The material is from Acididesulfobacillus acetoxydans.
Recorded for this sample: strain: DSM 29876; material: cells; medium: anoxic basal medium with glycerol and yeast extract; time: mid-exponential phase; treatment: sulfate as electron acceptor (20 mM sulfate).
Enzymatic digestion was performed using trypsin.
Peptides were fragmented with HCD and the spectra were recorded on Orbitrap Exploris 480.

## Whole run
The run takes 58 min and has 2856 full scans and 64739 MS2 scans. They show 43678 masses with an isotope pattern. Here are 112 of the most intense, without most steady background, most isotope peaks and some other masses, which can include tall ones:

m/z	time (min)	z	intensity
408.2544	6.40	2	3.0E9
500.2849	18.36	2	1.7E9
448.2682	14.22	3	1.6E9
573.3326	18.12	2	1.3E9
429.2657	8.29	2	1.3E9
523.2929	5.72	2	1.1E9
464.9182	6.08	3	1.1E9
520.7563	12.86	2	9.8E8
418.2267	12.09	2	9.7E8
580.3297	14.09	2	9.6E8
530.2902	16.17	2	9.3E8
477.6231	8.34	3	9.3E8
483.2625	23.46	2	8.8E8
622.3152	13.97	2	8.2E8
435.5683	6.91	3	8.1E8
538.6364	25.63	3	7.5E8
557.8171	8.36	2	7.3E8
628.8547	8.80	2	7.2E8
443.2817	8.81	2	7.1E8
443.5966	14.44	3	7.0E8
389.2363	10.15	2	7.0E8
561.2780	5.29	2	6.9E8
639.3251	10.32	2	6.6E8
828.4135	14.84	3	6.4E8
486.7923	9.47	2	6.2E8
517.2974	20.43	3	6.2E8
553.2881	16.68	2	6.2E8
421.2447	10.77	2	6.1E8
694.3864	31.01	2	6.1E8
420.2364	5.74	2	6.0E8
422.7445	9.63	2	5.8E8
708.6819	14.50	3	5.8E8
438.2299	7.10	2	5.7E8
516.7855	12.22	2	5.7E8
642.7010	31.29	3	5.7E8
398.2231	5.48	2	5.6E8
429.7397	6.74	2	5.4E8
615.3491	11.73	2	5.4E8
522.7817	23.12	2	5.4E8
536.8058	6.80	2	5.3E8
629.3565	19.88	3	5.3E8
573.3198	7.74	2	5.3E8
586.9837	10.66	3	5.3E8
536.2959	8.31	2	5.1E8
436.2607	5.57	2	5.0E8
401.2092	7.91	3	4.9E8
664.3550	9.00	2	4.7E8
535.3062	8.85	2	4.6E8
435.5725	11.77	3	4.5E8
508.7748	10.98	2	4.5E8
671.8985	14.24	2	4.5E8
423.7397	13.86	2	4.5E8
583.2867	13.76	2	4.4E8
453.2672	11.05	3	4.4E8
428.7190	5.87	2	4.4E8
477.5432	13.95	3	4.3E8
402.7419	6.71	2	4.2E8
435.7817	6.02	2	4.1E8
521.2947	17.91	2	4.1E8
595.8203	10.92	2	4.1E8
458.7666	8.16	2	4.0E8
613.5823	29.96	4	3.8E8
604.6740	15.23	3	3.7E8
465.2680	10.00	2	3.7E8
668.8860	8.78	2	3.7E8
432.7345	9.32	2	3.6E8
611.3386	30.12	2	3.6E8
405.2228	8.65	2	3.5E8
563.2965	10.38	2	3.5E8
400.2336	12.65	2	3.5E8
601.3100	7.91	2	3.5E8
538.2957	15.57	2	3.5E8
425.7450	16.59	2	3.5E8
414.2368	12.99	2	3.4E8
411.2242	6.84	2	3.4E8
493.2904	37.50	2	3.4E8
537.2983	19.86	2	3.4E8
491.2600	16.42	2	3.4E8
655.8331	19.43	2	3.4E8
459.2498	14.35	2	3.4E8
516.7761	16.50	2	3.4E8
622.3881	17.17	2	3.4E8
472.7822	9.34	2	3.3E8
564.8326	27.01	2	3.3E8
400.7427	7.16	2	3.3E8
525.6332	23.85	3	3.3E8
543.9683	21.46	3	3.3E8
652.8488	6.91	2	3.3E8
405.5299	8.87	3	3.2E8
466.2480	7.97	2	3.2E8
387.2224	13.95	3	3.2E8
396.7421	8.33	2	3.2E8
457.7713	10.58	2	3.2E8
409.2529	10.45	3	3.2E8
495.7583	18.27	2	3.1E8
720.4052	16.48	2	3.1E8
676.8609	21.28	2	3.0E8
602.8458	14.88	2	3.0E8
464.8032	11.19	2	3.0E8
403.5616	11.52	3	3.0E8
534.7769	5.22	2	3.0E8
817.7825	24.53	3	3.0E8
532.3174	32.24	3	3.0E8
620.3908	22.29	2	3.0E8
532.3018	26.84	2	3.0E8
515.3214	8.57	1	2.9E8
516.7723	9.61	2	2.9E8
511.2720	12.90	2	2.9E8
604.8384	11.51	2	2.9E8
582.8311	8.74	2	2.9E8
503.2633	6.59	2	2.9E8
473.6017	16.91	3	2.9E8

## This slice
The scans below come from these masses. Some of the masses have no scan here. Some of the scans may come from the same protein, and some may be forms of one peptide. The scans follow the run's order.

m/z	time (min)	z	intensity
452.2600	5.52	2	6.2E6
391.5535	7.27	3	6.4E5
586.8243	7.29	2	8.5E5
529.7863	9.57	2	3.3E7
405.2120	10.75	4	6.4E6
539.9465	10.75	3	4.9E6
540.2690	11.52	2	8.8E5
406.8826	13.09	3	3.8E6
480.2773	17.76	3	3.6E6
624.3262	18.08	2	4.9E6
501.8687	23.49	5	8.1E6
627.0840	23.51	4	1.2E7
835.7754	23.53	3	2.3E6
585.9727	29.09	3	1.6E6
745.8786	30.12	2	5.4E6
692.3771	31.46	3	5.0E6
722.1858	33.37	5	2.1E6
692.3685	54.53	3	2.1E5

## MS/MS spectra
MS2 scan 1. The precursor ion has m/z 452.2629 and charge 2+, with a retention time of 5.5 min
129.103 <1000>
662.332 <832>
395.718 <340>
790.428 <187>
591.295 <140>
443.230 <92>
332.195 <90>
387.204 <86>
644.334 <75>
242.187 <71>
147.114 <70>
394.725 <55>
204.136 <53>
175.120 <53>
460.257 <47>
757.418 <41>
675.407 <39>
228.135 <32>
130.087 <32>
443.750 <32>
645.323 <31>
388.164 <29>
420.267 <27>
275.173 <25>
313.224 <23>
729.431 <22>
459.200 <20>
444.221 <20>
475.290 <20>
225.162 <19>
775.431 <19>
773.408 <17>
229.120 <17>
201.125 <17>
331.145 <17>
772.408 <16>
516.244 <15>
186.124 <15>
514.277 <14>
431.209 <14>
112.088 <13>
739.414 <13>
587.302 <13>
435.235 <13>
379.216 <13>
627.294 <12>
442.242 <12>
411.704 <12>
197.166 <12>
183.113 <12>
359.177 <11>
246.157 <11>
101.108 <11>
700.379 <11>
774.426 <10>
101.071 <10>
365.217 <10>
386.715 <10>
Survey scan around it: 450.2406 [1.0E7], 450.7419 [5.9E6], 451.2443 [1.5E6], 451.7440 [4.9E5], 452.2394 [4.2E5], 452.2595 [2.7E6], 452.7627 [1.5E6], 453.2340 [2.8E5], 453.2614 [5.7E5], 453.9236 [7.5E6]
Rank 1: IKAMQGAGK
Estimated probability: 0.99
From: Ste24 endopeptidase (DEACI_2096, A0A8S0W831)
Annotation:
- 147.11: y1
- 204.14: y2
- 275.17: y3
- 332.20: y4
- 460.26: y5
- 591.30: y6
- 662.33: y7
- 790.43: y8
- 395.72: y8 2+
- 242.19: b2
- 313.22: b3
- 700.38: b7
- 129.10: y1-H2O
- 130.09: y1-NH3
- 186.12: y2-H2O
- 443.23: y5-NH3
- 773.41: y8-NH3
- 387.20: y8-NH3 2+
- 225.16: b2-NH3
- 443.75: precursor-NH3 2+
- 331.15: internal AMQ
- 388.16: internal AMQG
- 101.07: Q immonium
- 101.11: K immonium

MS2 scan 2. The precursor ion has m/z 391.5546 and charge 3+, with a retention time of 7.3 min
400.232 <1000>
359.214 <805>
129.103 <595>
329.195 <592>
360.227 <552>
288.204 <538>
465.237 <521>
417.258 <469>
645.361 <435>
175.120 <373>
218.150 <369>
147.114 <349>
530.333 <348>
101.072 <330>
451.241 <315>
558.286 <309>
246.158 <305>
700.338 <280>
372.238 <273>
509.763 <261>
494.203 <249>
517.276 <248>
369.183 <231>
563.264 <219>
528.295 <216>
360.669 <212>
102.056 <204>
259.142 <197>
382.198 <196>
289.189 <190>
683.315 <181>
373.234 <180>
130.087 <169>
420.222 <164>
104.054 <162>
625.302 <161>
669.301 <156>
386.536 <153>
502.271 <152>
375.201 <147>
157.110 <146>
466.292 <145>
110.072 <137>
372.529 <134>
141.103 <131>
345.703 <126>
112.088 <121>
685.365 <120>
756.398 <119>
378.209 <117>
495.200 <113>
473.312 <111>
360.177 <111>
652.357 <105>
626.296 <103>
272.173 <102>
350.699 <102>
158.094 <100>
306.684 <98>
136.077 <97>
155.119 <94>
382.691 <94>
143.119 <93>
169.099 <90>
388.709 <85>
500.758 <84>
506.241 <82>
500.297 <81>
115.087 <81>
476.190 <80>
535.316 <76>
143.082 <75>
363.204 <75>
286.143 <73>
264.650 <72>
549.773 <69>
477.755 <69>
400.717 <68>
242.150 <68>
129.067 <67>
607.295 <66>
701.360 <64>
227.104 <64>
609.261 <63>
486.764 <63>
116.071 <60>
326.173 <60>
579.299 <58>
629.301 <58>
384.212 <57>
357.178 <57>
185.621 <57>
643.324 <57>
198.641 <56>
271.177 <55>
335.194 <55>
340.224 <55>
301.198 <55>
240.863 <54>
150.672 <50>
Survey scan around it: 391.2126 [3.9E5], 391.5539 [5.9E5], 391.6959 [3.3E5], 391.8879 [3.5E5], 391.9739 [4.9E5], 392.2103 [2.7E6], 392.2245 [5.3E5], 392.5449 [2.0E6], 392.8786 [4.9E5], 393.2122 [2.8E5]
Rank 1: RTAAQDGLAAAK
Estimated probability: 0.99
From: UPF0210 protein DEACI_1811 (DEACI_1811, A0A8S0W2Z5)
Annotation:
- 147.11: y1
- 218.15: y2
- 289.19: y3
- 360.23: y4
- 473.31: y5
- 530.33: y6
- 645.36: y7
- 329.20: b3
- 400.23: b4
- 528.30: b5
- 264.65: b5 2+
- 643.32: b6
- 700.34: b7
- 129.10: y1-H2O
- 130.09: y1-NH3
- 271.18: y3-H2O
- 756.40: y8-NH3
- 378.21: y8-H2O 2+
- 625.30: b6-H2O
- 626.30: b6-NH3
- 683.32: b7-NH3
- 301.20: a3
- 372.24: a4
- 500.30: a5
- 242.15: internal GLA
- 286.14: internal DGL
- 357.18: internal DGLA
- 101.07: Q immonium
- 112.09: R-NH3 immonium
Likely co-fragmented peptide: MKLHELKPAPGSTR (4+), giving y1 175.12, y3 363.20, y4 420.22, y5 517.28, y7 685.37

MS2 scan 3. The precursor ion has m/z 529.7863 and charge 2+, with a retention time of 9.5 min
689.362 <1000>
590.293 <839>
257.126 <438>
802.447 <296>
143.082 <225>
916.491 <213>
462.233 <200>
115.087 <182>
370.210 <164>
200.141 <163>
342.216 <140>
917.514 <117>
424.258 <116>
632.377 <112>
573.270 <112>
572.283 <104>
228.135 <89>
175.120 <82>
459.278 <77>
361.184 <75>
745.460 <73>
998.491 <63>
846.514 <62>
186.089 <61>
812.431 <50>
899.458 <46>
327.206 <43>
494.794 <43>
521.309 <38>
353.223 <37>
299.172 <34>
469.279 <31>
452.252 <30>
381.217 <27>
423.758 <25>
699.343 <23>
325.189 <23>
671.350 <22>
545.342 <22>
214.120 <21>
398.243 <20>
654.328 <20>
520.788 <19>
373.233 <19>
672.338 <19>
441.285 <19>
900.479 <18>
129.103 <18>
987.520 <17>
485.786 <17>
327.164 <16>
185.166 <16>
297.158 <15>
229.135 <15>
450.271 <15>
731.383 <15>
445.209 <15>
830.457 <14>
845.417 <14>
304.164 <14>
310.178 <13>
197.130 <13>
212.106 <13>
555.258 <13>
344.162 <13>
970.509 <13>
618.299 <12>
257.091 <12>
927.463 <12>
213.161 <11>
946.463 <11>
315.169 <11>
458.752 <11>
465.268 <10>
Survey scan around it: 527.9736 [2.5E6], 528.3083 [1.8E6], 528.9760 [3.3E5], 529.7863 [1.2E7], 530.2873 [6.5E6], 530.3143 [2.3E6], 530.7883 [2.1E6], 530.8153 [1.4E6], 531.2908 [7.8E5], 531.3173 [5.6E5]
Rank 1: AANLVQTGER
Estimated probability: 0.99
From: UPF0210 protein DEACI_1811 (DEACI_1811, A0A8S0W2Z5)
Annotation:
- 175.12: y1
- 304.16: y2
- 361.18: y3
- 462.23: y4
- 590.29: y5
- 689.36: y6
- 802.45: y7
- 916.49: y8
- 458.75: y8 2+
- 987.52: y9
- 143.08: b2
- 257.13: b3
- 370.21: b4
- 469.28: b5
- 344.16: y3-NH3
- 445.21: y4-NH3
- 572.28: y5-H2O
- 573.27: y5-NH3
- 671.35: y6-H2O
- 672.34: y6-NH3
- 899.46: y8-NH3
- 970.51: y9-NH3
- 452.25: b5-NH3
- 115.09: a2
- 342.22: a4
- 441.29: a5
- 185.17: internal LV-CO
- 186.09: internal AN
- 200.14: internal NL-CO
- 213.16: internal LV
- 228.14: internal NL
- 299.17: internal ANL
- 327.21: internal NLV
- 398.24: internal ANLV
Likely co-fragmented peptide: AAATLSEKIR (2+), giving b3 214.12, b4 315.17, y4 545.34, y5 632.38, y6 745.46, y7 846.51

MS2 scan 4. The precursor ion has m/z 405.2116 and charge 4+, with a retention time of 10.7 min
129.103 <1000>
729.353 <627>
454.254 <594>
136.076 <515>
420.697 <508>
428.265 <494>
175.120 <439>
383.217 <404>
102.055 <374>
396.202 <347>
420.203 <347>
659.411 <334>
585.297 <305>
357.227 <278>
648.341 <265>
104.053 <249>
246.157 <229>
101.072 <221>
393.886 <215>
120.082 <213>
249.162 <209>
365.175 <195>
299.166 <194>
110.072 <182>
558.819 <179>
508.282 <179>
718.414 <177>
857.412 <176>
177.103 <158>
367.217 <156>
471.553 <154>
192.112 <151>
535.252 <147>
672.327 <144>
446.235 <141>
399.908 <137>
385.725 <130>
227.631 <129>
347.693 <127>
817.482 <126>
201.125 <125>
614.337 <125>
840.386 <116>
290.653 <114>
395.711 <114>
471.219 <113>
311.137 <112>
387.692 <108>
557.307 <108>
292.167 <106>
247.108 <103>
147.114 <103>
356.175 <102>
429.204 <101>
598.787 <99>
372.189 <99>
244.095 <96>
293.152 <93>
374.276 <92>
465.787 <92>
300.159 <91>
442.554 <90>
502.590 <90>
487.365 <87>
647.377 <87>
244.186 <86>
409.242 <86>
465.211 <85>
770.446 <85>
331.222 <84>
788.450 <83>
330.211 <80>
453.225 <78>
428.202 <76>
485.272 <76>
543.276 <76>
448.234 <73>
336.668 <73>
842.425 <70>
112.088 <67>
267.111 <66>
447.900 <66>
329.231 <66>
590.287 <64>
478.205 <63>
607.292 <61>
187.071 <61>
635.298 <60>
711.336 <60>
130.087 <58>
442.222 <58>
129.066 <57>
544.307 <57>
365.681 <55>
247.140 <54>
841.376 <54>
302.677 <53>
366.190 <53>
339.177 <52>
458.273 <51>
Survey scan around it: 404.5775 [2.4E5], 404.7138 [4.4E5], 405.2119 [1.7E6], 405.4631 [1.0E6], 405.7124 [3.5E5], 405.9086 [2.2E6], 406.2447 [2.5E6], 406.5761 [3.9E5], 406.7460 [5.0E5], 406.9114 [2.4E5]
Rank 1: LYKQDIQGSMAHAR
Estimated probability: 0.99
From: Argininosuccinate lyase (argH, A0A8S0WM05)
Annotation:
- 175.12: y1
- 246.16: y2
- 383.22: y3
- 192.11: y3 2+
- 454.25: y4
- 227.63: y4 2+
- 585.30: y5
- 293.15: y5 2+
- 672.33: y6
- 336.67: y6 2+
- 729.35: y7
- 365.18: y7 2+
- 857.41: y8
- 429.20: y8 2+
- 607.29: y11 2+
- 447.90: y12 3+
- 648.34: b5
- 366.19: y3-NH3
- 711.34: y7-H2O
- 356.18: y7-H2O 2+
- 840.39: y8-NH3
- 420.20: y8-H2O 2+
- 420.70: y8-NH3 2+
- 598.79: y11-NH3 2+
- 249.16: a2
- 244.10: internal QD
- 292.17: internal YK
- 372.19: internal KQD
- 485.27: internal KQDI
- 535.25: internal YKQD
- 101.07: Q immonium
- 104.05: M immonium
- 110.07: H immonium
- 112.09: R-NH3 immonium
- 136.08: Y immonium
- 448.23: y12 3+ isotope

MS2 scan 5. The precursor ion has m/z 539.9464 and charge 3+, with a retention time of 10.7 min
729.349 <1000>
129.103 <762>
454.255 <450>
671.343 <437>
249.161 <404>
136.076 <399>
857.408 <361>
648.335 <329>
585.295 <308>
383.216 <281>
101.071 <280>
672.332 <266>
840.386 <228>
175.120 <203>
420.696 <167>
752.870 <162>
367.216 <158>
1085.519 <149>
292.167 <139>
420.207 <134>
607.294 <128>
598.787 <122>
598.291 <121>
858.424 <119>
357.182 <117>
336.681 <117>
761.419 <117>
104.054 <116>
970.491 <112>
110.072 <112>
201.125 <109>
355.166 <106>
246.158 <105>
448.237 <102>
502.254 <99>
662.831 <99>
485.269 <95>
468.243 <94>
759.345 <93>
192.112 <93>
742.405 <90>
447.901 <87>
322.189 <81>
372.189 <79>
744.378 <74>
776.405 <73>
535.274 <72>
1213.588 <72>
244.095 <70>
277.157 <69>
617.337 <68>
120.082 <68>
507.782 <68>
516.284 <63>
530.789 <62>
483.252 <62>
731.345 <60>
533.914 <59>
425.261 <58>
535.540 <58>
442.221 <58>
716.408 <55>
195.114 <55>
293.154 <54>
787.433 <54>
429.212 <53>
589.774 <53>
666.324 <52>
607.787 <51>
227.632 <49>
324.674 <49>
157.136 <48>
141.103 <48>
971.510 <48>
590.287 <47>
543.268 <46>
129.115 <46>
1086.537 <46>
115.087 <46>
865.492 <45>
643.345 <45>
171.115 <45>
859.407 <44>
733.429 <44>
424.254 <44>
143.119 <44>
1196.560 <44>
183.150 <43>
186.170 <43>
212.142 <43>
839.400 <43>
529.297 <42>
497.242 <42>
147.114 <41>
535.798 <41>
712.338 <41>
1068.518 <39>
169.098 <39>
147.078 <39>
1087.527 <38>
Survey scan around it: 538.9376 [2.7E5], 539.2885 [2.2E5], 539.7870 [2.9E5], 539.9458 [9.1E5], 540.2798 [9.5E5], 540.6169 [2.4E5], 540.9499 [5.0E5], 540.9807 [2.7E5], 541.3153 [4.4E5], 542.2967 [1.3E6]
Same neutral mass as scan 4, in a different charge state and at about the same time. The peaks in common include that scan's y5, y5 2+, y6, y7, y8, y8 2+, y11 2+ and y12 3+.
Rank 1: LYKQDIQGSMAHAR
Estimated probability: 0.99
From: Argininosuccinate lyase (argH, A0A8S0WM05)
Annotation:
- 175.12: y1
- 246.16: y2
- 383.22: y3
- 192.11: y3 2+
- 454.26: y4
- 227.63: y4 2+
- 585.30: y5
- 293.15: y5 2+
- 672.33: y6
- 729.35: y7
- 857.41: y8
- 429.21: y8 2+
- 970.49: y9
- 1085.52: y10
- 543.27: y10 2+
- 1213.59: y11
- 607.29: y11 2+
- 671.34: y12 2+
- 447.90: y12 3+
- 752.87: y13 2+
- 502.25: y13 3+
- 277.16: b2
- 648.34: b5
- 324.67: b5 2+
- 761.42: b6
- 839.40: y8-H2O
- 840.39: y8-NH3
- 420.21: y8-H2O 2+
- 420.70: y8-NH3 2+
- 1196.56: y11-NH3
- 598.29: y11-H2O 2+
- 598.79: y11-NH3 2+
- 662.83: y12-NH3 2+
- 516.28: b4-NH3
- 249.16: a2
- 733.43: a6
- 244.10: internal QD
- 292.17: internal YK
- 372.19: internal KQD
- 101.07: Q immonium
- 104.05: M immonium
- 110.07: H immonium
- 129.12: R immonium
- 136.08: Y immonium
- 448.24: y12 3+ isotope

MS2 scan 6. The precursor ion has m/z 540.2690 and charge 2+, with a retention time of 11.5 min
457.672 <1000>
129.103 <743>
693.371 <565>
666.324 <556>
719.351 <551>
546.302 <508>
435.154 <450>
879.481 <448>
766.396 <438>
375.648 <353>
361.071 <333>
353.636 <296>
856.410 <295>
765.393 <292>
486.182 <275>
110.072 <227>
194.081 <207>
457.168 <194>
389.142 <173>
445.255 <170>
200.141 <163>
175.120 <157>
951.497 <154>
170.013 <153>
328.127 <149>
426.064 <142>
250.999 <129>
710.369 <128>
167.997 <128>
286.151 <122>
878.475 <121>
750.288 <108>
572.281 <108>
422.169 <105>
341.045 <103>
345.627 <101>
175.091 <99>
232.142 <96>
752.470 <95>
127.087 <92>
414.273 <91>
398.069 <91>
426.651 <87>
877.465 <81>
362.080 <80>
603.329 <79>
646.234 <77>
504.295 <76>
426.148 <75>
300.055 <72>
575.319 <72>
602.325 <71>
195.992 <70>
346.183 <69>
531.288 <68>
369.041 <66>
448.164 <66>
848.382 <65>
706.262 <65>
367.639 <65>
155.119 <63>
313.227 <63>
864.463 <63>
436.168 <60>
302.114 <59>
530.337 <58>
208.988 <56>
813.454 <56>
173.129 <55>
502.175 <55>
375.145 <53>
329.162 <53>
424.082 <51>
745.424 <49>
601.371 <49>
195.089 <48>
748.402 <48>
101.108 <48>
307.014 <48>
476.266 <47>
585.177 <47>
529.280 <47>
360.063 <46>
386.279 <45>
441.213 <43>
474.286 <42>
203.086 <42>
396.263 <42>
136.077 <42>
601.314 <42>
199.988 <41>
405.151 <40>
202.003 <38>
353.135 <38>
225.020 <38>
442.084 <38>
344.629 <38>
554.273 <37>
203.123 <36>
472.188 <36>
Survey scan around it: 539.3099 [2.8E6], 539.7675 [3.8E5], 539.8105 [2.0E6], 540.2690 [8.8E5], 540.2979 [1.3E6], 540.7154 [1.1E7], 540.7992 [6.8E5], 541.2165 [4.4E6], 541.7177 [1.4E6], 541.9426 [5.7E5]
Rank 1: unknown

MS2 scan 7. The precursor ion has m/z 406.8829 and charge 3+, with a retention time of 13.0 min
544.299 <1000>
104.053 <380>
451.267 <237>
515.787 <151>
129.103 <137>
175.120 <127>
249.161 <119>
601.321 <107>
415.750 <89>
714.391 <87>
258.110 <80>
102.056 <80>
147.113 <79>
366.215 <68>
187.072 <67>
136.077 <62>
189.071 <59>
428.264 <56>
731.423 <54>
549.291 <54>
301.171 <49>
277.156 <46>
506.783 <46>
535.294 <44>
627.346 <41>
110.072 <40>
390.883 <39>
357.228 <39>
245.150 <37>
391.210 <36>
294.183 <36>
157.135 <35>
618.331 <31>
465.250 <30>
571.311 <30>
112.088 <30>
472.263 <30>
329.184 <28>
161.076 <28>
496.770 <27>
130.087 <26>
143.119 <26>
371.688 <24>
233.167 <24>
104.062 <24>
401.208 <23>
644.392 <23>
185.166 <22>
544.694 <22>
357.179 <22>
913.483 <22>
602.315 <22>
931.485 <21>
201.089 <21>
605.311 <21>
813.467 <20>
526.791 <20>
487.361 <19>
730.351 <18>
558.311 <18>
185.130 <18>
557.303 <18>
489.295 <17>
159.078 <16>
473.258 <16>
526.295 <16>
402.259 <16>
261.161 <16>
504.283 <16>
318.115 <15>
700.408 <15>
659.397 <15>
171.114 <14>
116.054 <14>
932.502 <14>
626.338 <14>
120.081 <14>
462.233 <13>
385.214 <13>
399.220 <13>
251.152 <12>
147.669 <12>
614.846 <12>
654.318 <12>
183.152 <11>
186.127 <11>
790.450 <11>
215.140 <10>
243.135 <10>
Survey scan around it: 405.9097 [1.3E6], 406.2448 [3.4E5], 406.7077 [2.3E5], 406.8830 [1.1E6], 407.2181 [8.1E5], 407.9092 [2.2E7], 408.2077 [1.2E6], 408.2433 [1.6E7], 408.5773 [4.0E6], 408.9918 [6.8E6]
Rank 1: MGEAVLESARR
Estimated probability: 0.99
From: UPF0210 protein DEACI_1811 (DEACI_1811, A0A8S0W2Z5)
Annotation:
- 175.12: y1
- 402.26: y3
- 489.30: y4
- 245.15: y4 2+
- 618.33: y5
- 731.42: y6
- 366.22: y6 2+
- 415.75: y7 2+
- 451.27: y8 2+
- 515.79: y9 2+
- 544.30: y10 2+
- 189.07: b2
- 318.12: b3
- 730.35: b7
- 472.26: y4-NH3
- 714.39: y6-NH3
- 813.47: y7-NH3
- 506.78: y9-H2O 2+
- 535.29: y10-H2O 2+
- 161.08: a2
- 401.21: precursor-NH3 3+
- 143.12: internal AV-CO
- 159.08: internal SA
- 171.11: internal AV
- 187.07: internal GE
- 201.09: internal EA
- 215.14: internal LE-CO
- 243.14: internal LE
- 258.11: internal GEA
- 357.18: internal GEAV
- 102.06: E immonium
- 104.05: M immonium
- 112.09: R-NH3 immonium

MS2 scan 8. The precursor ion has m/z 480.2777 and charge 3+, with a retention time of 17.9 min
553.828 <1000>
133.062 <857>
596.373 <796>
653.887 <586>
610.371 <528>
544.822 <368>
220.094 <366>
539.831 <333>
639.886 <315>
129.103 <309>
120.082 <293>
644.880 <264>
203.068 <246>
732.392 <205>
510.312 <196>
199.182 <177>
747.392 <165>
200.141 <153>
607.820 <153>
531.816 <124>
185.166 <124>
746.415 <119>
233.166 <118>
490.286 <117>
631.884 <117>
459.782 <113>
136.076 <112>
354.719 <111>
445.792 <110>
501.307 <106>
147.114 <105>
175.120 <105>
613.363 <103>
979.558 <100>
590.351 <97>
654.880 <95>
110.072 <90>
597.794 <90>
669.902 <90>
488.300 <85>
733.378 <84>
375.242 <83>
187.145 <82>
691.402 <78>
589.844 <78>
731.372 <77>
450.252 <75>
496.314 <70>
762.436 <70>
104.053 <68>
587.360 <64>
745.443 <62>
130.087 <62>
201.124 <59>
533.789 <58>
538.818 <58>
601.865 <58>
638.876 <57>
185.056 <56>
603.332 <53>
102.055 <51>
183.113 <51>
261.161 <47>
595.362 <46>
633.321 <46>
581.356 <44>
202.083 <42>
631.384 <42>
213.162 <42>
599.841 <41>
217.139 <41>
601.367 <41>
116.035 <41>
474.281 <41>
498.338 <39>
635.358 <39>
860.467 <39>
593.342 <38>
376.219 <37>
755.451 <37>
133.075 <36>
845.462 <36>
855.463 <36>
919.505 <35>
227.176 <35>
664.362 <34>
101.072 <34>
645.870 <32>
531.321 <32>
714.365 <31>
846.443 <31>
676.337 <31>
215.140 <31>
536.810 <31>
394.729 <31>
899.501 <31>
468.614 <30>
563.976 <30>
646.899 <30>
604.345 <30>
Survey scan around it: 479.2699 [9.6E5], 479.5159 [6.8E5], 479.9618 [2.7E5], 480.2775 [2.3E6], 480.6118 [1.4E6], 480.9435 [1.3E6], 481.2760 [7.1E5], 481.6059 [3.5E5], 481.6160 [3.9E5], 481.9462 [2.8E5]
Rank 1: RGGRIPAPITSLSN
Estimated probability: 0.99
From: UPF0210 protein DEACI_1811 (DEACI_1811, A0A8S0W2Z5)
Annotation:
- 133.06: y1
- 220.09: y2
- 354.72: b7 2+
- 510.31: b10 2+
- 553.83: b11 2+
- 610.37: b12 2+
- 653.89: b13 2+
- 116.04: y1-NH3
- 202.08: y2-H2O
- 203.07: y2-NH3
- 714.37: y7-NH3
- 604.35: y12-H2O 2+
- 691.40: b7-NH3
- 394.73: b8-NH3 2+
- 501.31: b10-H2O 2+
- 544.82: b11-H2O 2+
- 601.37: b12-H2O 2+
- 644.88: b13-H2O 2+
- 183.11: internal SL-H2O
- 187.15: internal IT-CO
- 201.12: internal SL
- 215.14: internal IT
- 601.87: b12-H2O 2+ isotope

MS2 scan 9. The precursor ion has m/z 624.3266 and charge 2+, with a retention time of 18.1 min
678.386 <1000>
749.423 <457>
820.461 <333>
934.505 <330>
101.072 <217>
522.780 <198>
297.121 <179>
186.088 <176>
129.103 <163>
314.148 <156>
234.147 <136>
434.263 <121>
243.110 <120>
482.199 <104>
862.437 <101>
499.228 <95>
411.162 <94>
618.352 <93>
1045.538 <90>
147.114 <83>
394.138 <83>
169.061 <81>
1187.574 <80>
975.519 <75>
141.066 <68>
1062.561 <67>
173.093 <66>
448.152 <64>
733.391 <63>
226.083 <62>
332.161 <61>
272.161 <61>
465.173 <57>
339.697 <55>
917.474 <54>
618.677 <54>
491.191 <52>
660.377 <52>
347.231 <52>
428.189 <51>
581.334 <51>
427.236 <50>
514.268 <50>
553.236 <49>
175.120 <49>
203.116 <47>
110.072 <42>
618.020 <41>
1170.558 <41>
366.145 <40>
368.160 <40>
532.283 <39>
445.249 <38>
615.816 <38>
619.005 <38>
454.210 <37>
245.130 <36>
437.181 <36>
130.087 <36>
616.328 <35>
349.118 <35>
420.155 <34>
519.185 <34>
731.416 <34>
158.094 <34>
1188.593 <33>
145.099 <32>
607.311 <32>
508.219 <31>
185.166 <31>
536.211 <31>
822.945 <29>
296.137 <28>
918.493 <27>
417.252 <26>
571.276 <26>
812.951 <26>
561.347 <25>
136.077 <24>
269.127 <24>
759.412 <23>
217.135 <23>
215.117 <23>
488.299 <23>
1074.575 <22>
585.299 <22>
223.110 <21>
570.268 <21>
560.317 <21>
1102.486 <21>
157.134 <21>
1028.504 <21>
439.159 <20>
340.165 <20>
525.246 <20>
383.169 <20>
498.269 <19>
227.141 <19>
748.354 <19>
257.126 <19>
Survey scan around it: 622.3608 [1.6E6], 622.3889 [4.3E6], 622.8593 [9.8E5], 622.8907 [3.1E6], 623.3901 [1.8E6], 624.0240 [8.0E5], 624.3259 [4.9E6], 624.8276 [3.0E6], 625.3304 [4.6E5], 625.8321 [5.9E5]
Rank 1: ANQNAAPFSLSK
Estimated probability: 0.99
From: Hut operon positive regulatory protein (DEACI_0873, A0A8S0WWE3)
Annotation:
- 147.11: y1
- 234.15: y2
- 347.23: y3
- 434.26: y4
- 581.33: y5
- 678.39: y6
- 339.70: y6 2+
- 749.42: y7
- 820.46: y8
- 934.51: y9
- 1062.56: y10
- 186.09: b2
- 314.15: b3
- 428.19: b4
- 499.23: b5
- 570.27: b6
- 129.10: y1-H2O
- 130.09: y1-NH3
- 660.38: y6-H2O
- 731.42: y7-H2O
- 917.47: y9-NH3
- 1045.54: y10-NH3
- 522.78: y10-H2O 2+
- 169.06: b2-NH3
- 296.14: b3-H2O
- 297.12: b3-NH3
- 411.16: b4-NH3
- 482.20: b5-NH3
- 553.24: b6-NH3
- 158.09: a2
- 615.82: precursor-NH3 2+
- 215.12: internal NQ-CO
- 217.14: internal PF-CO
- 243.11: internal NQ
- 245.13: internal PF
- 257.13: internal NAA
- 332.16: internal PFS
- 445.25: internal PFSL
- 532.28: internal PFSLS
- 101.07: Q immonium

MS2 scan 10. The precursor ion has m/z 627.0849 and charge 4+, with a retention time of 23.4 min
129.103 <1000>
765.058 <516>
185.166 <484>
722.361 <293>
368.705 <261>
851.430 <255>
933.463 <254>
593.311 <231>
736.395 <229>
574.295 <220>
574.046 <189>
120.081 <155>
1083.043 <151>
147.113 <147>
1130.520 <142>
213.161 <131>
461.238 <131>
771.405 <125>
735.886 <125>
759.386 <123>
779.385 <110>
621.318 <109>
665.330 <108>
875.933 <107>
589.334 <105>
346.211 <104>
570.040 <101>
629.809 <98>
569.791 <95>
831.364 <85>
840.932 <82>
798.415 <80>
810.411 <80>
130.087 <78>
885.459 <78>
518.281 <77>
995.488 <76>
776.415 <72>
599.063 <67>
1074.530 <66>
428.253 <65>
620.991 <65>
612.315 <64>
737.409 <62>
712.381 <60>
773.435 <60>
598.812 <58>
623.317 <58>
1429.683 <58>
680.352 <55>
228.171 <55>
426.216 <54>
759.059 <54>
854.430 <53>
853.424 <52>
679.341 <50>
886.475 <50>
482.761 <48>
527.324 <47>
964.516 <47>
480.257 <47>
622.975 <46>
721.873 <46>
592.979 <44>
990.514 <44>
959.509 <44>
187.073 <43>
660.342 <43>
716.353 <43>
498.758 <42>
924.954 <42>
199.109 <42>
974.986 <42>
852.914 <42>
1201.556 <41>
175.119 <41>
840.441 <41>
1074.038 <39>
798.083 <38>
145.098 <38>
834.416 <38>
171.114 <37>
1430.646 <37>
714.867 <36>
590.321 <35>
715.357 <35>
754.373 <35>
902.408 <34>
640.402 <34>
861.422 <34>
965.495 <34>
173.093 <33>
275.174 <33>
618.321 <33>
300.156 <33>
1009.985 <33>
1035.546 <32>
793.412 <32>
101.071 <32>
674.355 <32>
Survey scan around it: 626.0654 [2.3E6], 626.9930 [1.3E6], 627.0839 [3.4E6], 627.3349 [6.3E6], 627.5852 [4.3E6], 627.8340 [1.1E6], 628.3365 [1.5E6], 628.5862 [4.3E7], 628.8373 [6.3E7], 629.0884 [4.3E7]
Rank 1: IVKGEIPAREDFDALDFKDAQK
Estimated probability: 0.99
From: Uncharacterized protein (DEACI_0292, A0A8S0XAB8)
Annotation:
- 147.11: y1
- 275.17: y2
- 346.21: y3
- 461.24: y4
- 589.33: y5
- 736.40: y6
- 368.71: y6 2+
- 851.43: y7
- 426.22: y7 2+
- 964.52: y8
- 482.76: y8 2+
- 1035.55: y9
- 518.28: y9 2+
- 933.46: y16 2+
- 660.34: y17 3+
- 1083.04: y19 2+
- 722.36: y19 3+
- 765.06: y20 3+
- 574.05: y20 4+
- 798.08: y21 3+
- 598.81: y21 4+
- 213.16: b2
- 527.32: b5
- 640.40: b6
- 735.89: b13 2+
- 771.41: b14 2+
- 885.46: b16 2+
- 129.10: y1-H2O
- 130.09: y1-NH3
- 834.42: y7-NH3
- 875.93: y15-H2O 2+
- 924.95: y16-NH3 2+
- 1074.04: y19-H2O 2+
- 1074.53: y19-NH3 2+
- 185.17: a2
- 187.07: internal GE
- 228.17: internal VK
- 300.16: internal GEI
- 428.25: internal KGEI
- 101.07: Q immonium
- 120.08: F immonium
- 574.30: y20 4+ isotope
- 599.06: y21 4+ isotope
- 798.42: y21 3+ isotope

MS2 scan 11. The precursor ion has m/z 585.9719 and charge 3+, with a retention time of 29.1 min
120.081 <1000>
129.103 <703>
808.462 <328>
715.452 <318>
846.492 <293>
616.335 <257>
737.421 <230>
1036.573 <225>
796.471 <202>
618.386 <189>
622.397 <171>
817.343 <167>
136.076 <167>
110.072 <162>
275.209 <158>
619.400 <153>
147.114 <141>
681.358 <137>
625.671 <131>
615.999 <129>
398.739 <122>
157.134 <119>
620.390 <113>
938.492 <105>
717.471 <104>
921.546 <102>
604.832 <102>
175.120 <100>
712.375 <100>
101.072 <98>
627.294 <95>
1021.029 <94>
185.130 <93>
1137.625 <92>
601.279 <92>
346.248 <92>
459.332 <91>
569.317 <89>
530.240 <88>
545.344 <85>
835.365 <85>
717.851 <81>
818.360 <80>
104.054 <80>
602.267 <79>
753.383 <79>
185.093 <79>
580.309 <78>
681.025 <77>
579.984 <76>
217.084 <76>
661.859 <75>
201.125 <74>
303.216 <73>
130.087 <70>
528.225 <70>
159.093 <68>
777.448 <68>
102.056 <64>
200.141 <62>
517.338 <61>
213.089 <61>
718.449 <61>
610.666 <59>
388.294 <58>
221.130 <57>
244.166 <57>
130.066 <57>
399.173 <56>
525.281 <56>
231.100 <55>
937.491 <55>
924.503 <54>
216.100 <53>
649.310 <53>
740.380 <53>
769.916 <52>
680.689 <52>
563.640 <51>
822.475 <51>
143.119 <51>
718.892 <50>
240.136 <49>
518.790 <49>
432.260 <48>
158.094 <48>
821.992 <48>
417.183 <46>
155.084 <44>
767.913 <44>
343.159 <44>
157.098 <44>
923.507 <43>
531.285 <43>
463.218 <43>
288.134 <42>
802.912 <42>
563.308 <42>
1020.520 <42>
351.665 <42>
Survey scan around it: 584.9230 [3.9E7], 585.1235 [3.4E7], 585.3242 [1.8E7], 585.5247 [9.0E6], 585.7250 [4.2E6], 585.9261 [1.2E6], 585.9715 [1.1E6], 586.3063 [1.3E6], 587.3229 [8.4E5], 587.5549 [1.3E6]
Rank 1: QGFTNATDLADYLAKK
Estimated probability: 0.99
From: Argininosuccinate lyase (argH, A0A8S0WM05)
Annotation:
- 147.11: y1
- 275.21: y2
- 346.25: y3
- 459.33: y4
- 622.40: y5
- 737.42: y6
- 808.46: y7
- 921.55: y8
- 1036.57: y9
- 518.79: y9 2+
- 1137.63: y10
- 569.32: y10 2+
- 604.83: y11 2+
- 661.86: y12 2+
- 712.38: y13 2+
- 835.37: b8
- 129.10: y1-H2O
- 130.09: y1-NH3
- 417.18: b4-NH3
- 530.24: b5-H2O
- 601.28: b6-H2O
- 602.27: b6-NH3
- 101.07: a1
- 158.09: a2
- 463.22: internal LADY
- 120.08: F immonium
- 136.08: Y immonium
Likely co-fragmented peptide: LAQKLNQIMGLIEKR (3+), giving y1 175.12, b2 185.13, y2 303.22, y3 432.26, y4 545.34, y6 715.45, b7 796.47, y7 846.49

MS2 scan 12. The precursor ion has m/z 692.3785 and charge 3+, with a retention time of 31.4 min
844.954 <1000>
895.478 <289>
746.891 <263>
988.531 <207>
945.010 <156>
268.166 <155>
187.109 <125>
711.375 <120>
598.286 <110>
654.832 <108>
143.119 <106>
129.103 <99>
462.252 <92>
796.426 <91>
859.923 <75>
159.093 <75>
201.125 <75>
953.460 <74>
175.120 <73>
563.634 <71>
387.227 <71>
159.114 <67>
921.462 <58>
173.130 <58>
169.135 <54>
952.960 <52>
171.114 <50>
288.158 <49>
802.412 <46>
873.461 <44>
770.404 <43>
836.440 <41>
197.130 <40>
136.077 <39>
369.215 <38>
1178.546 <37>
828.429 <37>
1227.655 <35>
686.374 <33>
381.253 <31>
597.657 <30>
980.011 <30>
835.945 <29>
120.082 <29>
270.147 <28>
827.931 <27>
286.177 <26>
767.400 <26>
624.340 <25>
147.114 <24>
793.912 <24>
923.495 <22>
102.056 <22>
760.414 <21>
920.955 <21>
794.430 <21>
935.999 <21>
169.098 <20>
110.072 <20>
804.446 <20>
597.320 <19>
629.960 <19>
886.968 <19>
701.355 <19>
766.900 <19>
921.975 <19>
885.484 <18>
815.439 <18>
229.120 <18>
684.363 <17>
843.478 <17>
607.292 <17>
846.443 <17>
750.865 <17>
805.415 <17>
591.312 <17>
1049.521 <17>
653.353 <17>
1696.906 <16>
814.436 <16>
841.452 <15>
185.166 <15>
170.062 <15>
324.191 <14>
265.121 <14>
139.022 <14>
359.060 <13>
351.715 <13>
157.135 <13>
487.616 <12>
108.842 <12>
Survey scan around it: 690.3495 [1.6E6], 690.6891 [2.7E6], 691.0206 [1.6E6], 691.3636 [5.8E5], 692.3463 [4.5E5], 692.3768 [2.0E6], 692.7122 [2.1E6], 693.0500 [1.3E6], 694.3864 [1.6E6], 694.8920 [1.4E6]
Rank 1: VSVTPVALIGSGFNRDGMVR
Estimated probability: 0.99
From: UPF0210 protein DEACI_1811 (DEACI_1811, A0A8S0W2Z5)
Annotation:
- 175.12: y1
- 462.25: y4
- 598.29: y11 2+
- 654.83: y12 2+
- 711.38: y13 2+
- 746.89: y14 2+
- 796.43: y15 2+
- 844.95: y16 2+
- 895.48: y17 2+
- 597.32: y17 3+
- 945.01: y18 2+
- 988.53: y19 2+
- 187.11: b2
- 286.18: b3
- 387.23: b4
- 835.95: b17 2+
- 1178.55: y11-NH3
- 836.44: y16-NH3 2+
- 886.97: y17-NH3 2+
- 936.00: y18-H2O 2+
- 980.01: y19-NH3 2+
- 169.10: b2-H2O
- 268.17: b3-H2O
- 369.22: b4-H2O
- 159.11: a2
- 686.37: precursor-H2O 3+
- 143.12: internal VA-CO
- 169.14: internal PV-CO
- 171.11: internal VA
- 173.13: internal VT-CO
- 197.13: internal PV
- 201.13: internal VT
- 270.15: internal SVT-H2O
- 288.16: internal SVT
- 381.25: internal PVAL
- 120.08: F immonium
- 597.66: y17 3+ isotope

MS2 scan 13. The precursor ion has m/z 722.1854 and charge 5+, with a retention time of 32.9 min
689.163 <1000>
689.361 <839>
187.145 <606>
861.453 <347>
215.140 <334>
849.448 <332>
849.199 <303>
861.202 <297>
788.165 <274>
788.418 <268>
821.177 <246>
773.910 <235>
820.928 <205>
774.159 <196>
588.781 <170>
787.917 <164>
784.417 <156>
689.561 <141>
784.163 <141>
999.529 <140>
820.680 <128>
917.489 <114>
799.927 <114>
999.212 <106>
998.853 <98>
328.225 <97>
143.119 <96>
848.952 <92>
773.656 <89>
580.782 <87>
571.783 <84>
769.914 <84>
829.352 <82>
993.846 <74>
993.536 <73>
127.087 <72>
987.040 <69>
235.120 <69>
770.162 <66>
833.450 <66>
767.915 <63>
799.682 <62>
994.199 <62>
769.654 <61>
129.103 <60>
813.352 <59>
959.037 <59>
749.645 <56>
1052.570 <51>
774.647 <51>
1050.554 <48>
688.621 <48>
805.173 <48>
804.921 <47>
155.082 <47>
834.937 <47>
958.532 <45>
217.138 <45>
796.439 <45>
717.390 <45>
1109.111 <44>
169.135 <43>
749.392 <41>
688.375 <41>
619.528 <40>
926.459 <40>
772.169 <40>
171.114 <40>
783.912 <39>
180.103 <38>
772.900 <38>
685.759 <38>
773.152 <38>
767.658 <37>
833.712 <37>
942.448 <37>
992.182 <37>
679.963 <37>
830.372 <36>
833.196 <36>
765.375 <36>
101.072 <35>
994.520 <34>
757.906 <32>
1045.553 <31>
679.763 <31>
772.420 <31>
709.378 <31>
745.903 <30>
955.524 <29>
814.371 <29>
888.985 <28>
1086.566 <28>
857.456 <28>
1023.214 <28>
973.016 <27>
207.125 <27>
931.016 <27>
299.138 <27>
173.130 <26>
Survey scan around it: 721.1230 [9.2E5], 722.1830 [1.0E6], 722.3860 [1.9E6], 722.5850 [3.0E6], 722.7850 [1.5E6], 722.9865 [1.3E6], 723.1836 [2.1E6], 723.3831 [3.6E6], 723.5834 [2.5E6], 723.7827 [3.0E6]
Rank 1: TILMGPPGAGKGTQAAVLVDRFHIPHISTGDM[Oxidation]FR
Estimated probability: 0.30
Next best: MSKVKGTVDQFTLEIVGDSLIAIGEEMFHALAR at M+1 [0.05]
More than one peptide fits the precursor and some of the fragments.
From: Adenylate kinase (adk, A0A8S0WEI5), if the peptide is right
Annotation (first sequence):
- 235.12: y3 2+
- 829.35: y7
- 942.45: y8
- 588.78: y10 2+
- 998.85: y28 3+
- 215.14: b2
- 328.23: b3
- 717.39: b16-H2O 2+
- 931.02: b20-NH3 2+
- 187.15: a2
- 101.07: Q immonium

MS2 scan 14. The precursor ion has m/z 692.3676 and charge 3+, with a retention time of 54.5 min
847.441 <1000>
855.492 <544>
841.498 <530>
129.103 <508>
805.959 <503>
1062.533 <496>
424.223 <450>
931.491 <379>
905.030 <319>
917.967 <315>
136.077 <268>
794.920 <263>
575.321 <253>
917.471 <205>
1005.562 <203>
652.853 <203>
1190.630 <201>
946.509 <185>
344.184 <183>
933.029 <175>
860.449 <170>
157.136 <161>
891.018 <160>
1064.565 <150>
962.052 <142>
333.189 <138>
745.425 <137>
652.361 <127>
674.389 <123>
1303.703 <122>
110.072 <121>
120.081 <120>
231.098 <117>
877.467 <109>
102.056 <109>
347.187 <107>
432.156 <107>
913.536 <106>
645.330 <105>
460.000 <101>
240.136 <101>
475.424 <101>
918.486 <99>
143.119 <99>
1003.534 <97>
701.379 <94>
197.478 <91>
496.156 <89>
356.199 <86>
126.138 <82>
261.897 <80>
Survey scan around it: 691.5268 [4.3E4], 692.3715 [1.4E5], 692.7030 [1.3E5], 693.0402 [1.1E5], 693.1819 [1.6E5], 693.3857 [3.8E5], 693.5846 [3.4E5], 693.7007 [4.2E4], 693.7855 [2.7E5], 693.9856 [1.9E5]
Rank 1: AGINMDAVLKMGEAVLESAR
Estimated probability: 0.99
From: UPF0210 protein DEACI_1811 (DEACI_1811, A0A8S0W2Z5)
Annotation:
- 333.19: y3
- 575.32: y5
- 674.39: y6
- 745.43: y7
- 931.49: y9
- 1062.53: y10
- 1190.63: y11
- 652.36: y12 2+
- 860.45: y16 2+
- 917.47: y17 2+
- 356.20: b4
- 432.16: internal NMDA
- 102.06: E immonium
- 917.97: y17 2+ isotope

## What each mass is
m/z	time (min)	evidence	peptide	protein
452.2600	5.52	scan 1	IKAMQGAGK	Ste24 endopeptidase (A0A8S0W831)
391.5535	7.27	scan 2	RTAAQDGLAAAK	UPF0210 protein DEACI_1811 (A0A8S0W2Z5)
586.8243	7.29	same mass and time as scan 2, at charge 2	RTAAQDGLAAAK	UPF0210 protein DEACI_1811 (A0A8S0W2Z5)
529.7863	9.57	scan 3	AANLVQTGER	UPF0210 protein DEACI_1811 (A0A8S0W2Z5)
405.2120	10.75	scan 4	LYKQDIQGSMAHAR	argH
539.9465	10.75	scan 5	LYKQDIQGSMAHAR	argH
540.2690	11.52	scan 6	unknown	-
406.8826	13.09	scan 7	MGEAVLESARR	UPF0210 protein DEACI_1811 (A0A8S0W2Z5)
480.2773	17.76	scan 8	RGGRIPAPITSLSN	UPF0210 protein DEACI_1811 (A0A8S0W2Z5)
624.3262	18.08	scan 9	ANQNAAPFSLSK	Hut operon positive regulatory protein (A0A8S0WWE3)
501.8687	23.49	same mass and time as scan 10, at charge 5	IVKGEIPAREDFDALDFKDAQK	Uncharacterized protein (A0A8S0XAB8)
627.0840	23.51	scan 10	IVKGEIPAREDFDALDFKDAQK	Uncharacterized protein (A0A8S0XAB8)
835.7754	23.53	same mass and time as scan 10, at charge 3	IVKGEIPAREDFDALDFKDAQK	Uncharacterized protein (A0A8S0XAB8)
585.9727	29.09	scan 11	QGFTNATDLADYLAKK	argH
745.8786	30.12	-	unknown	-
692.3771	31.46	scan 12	VSVTPVALIGSGFNRDGMVR	UPF0210 protein DEACI_1811 (A0A8S0W2Z5)
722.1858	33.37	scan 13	TILMGPPGAGKGTQAAVLVDRFHIPHISTGDM[Oxidation]FR (only a guess)	adk, if the peptide is right
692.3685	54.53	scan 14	AGINMDAVLKMGEAVLESAR	UPF0210 protein DEACI_1811 (A0A8S0W2Z5)

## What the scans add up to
- Scans 2, 3, 7, 8, 12 and 14: 6 peptides of UPF0210 protein DEACI_1811 (DEACI_1811, A0A8S0W2Z5). These scans cover residues 56-65, 79-98, 158-189 and 442-455 of its 455 residues.
- Scans 4, 5 and 11: 2 peptides of Argininosuccinate lyase (argH, A0A8S0WM05). These scans cover residues 29-42 and 361-376 of its 460 residues.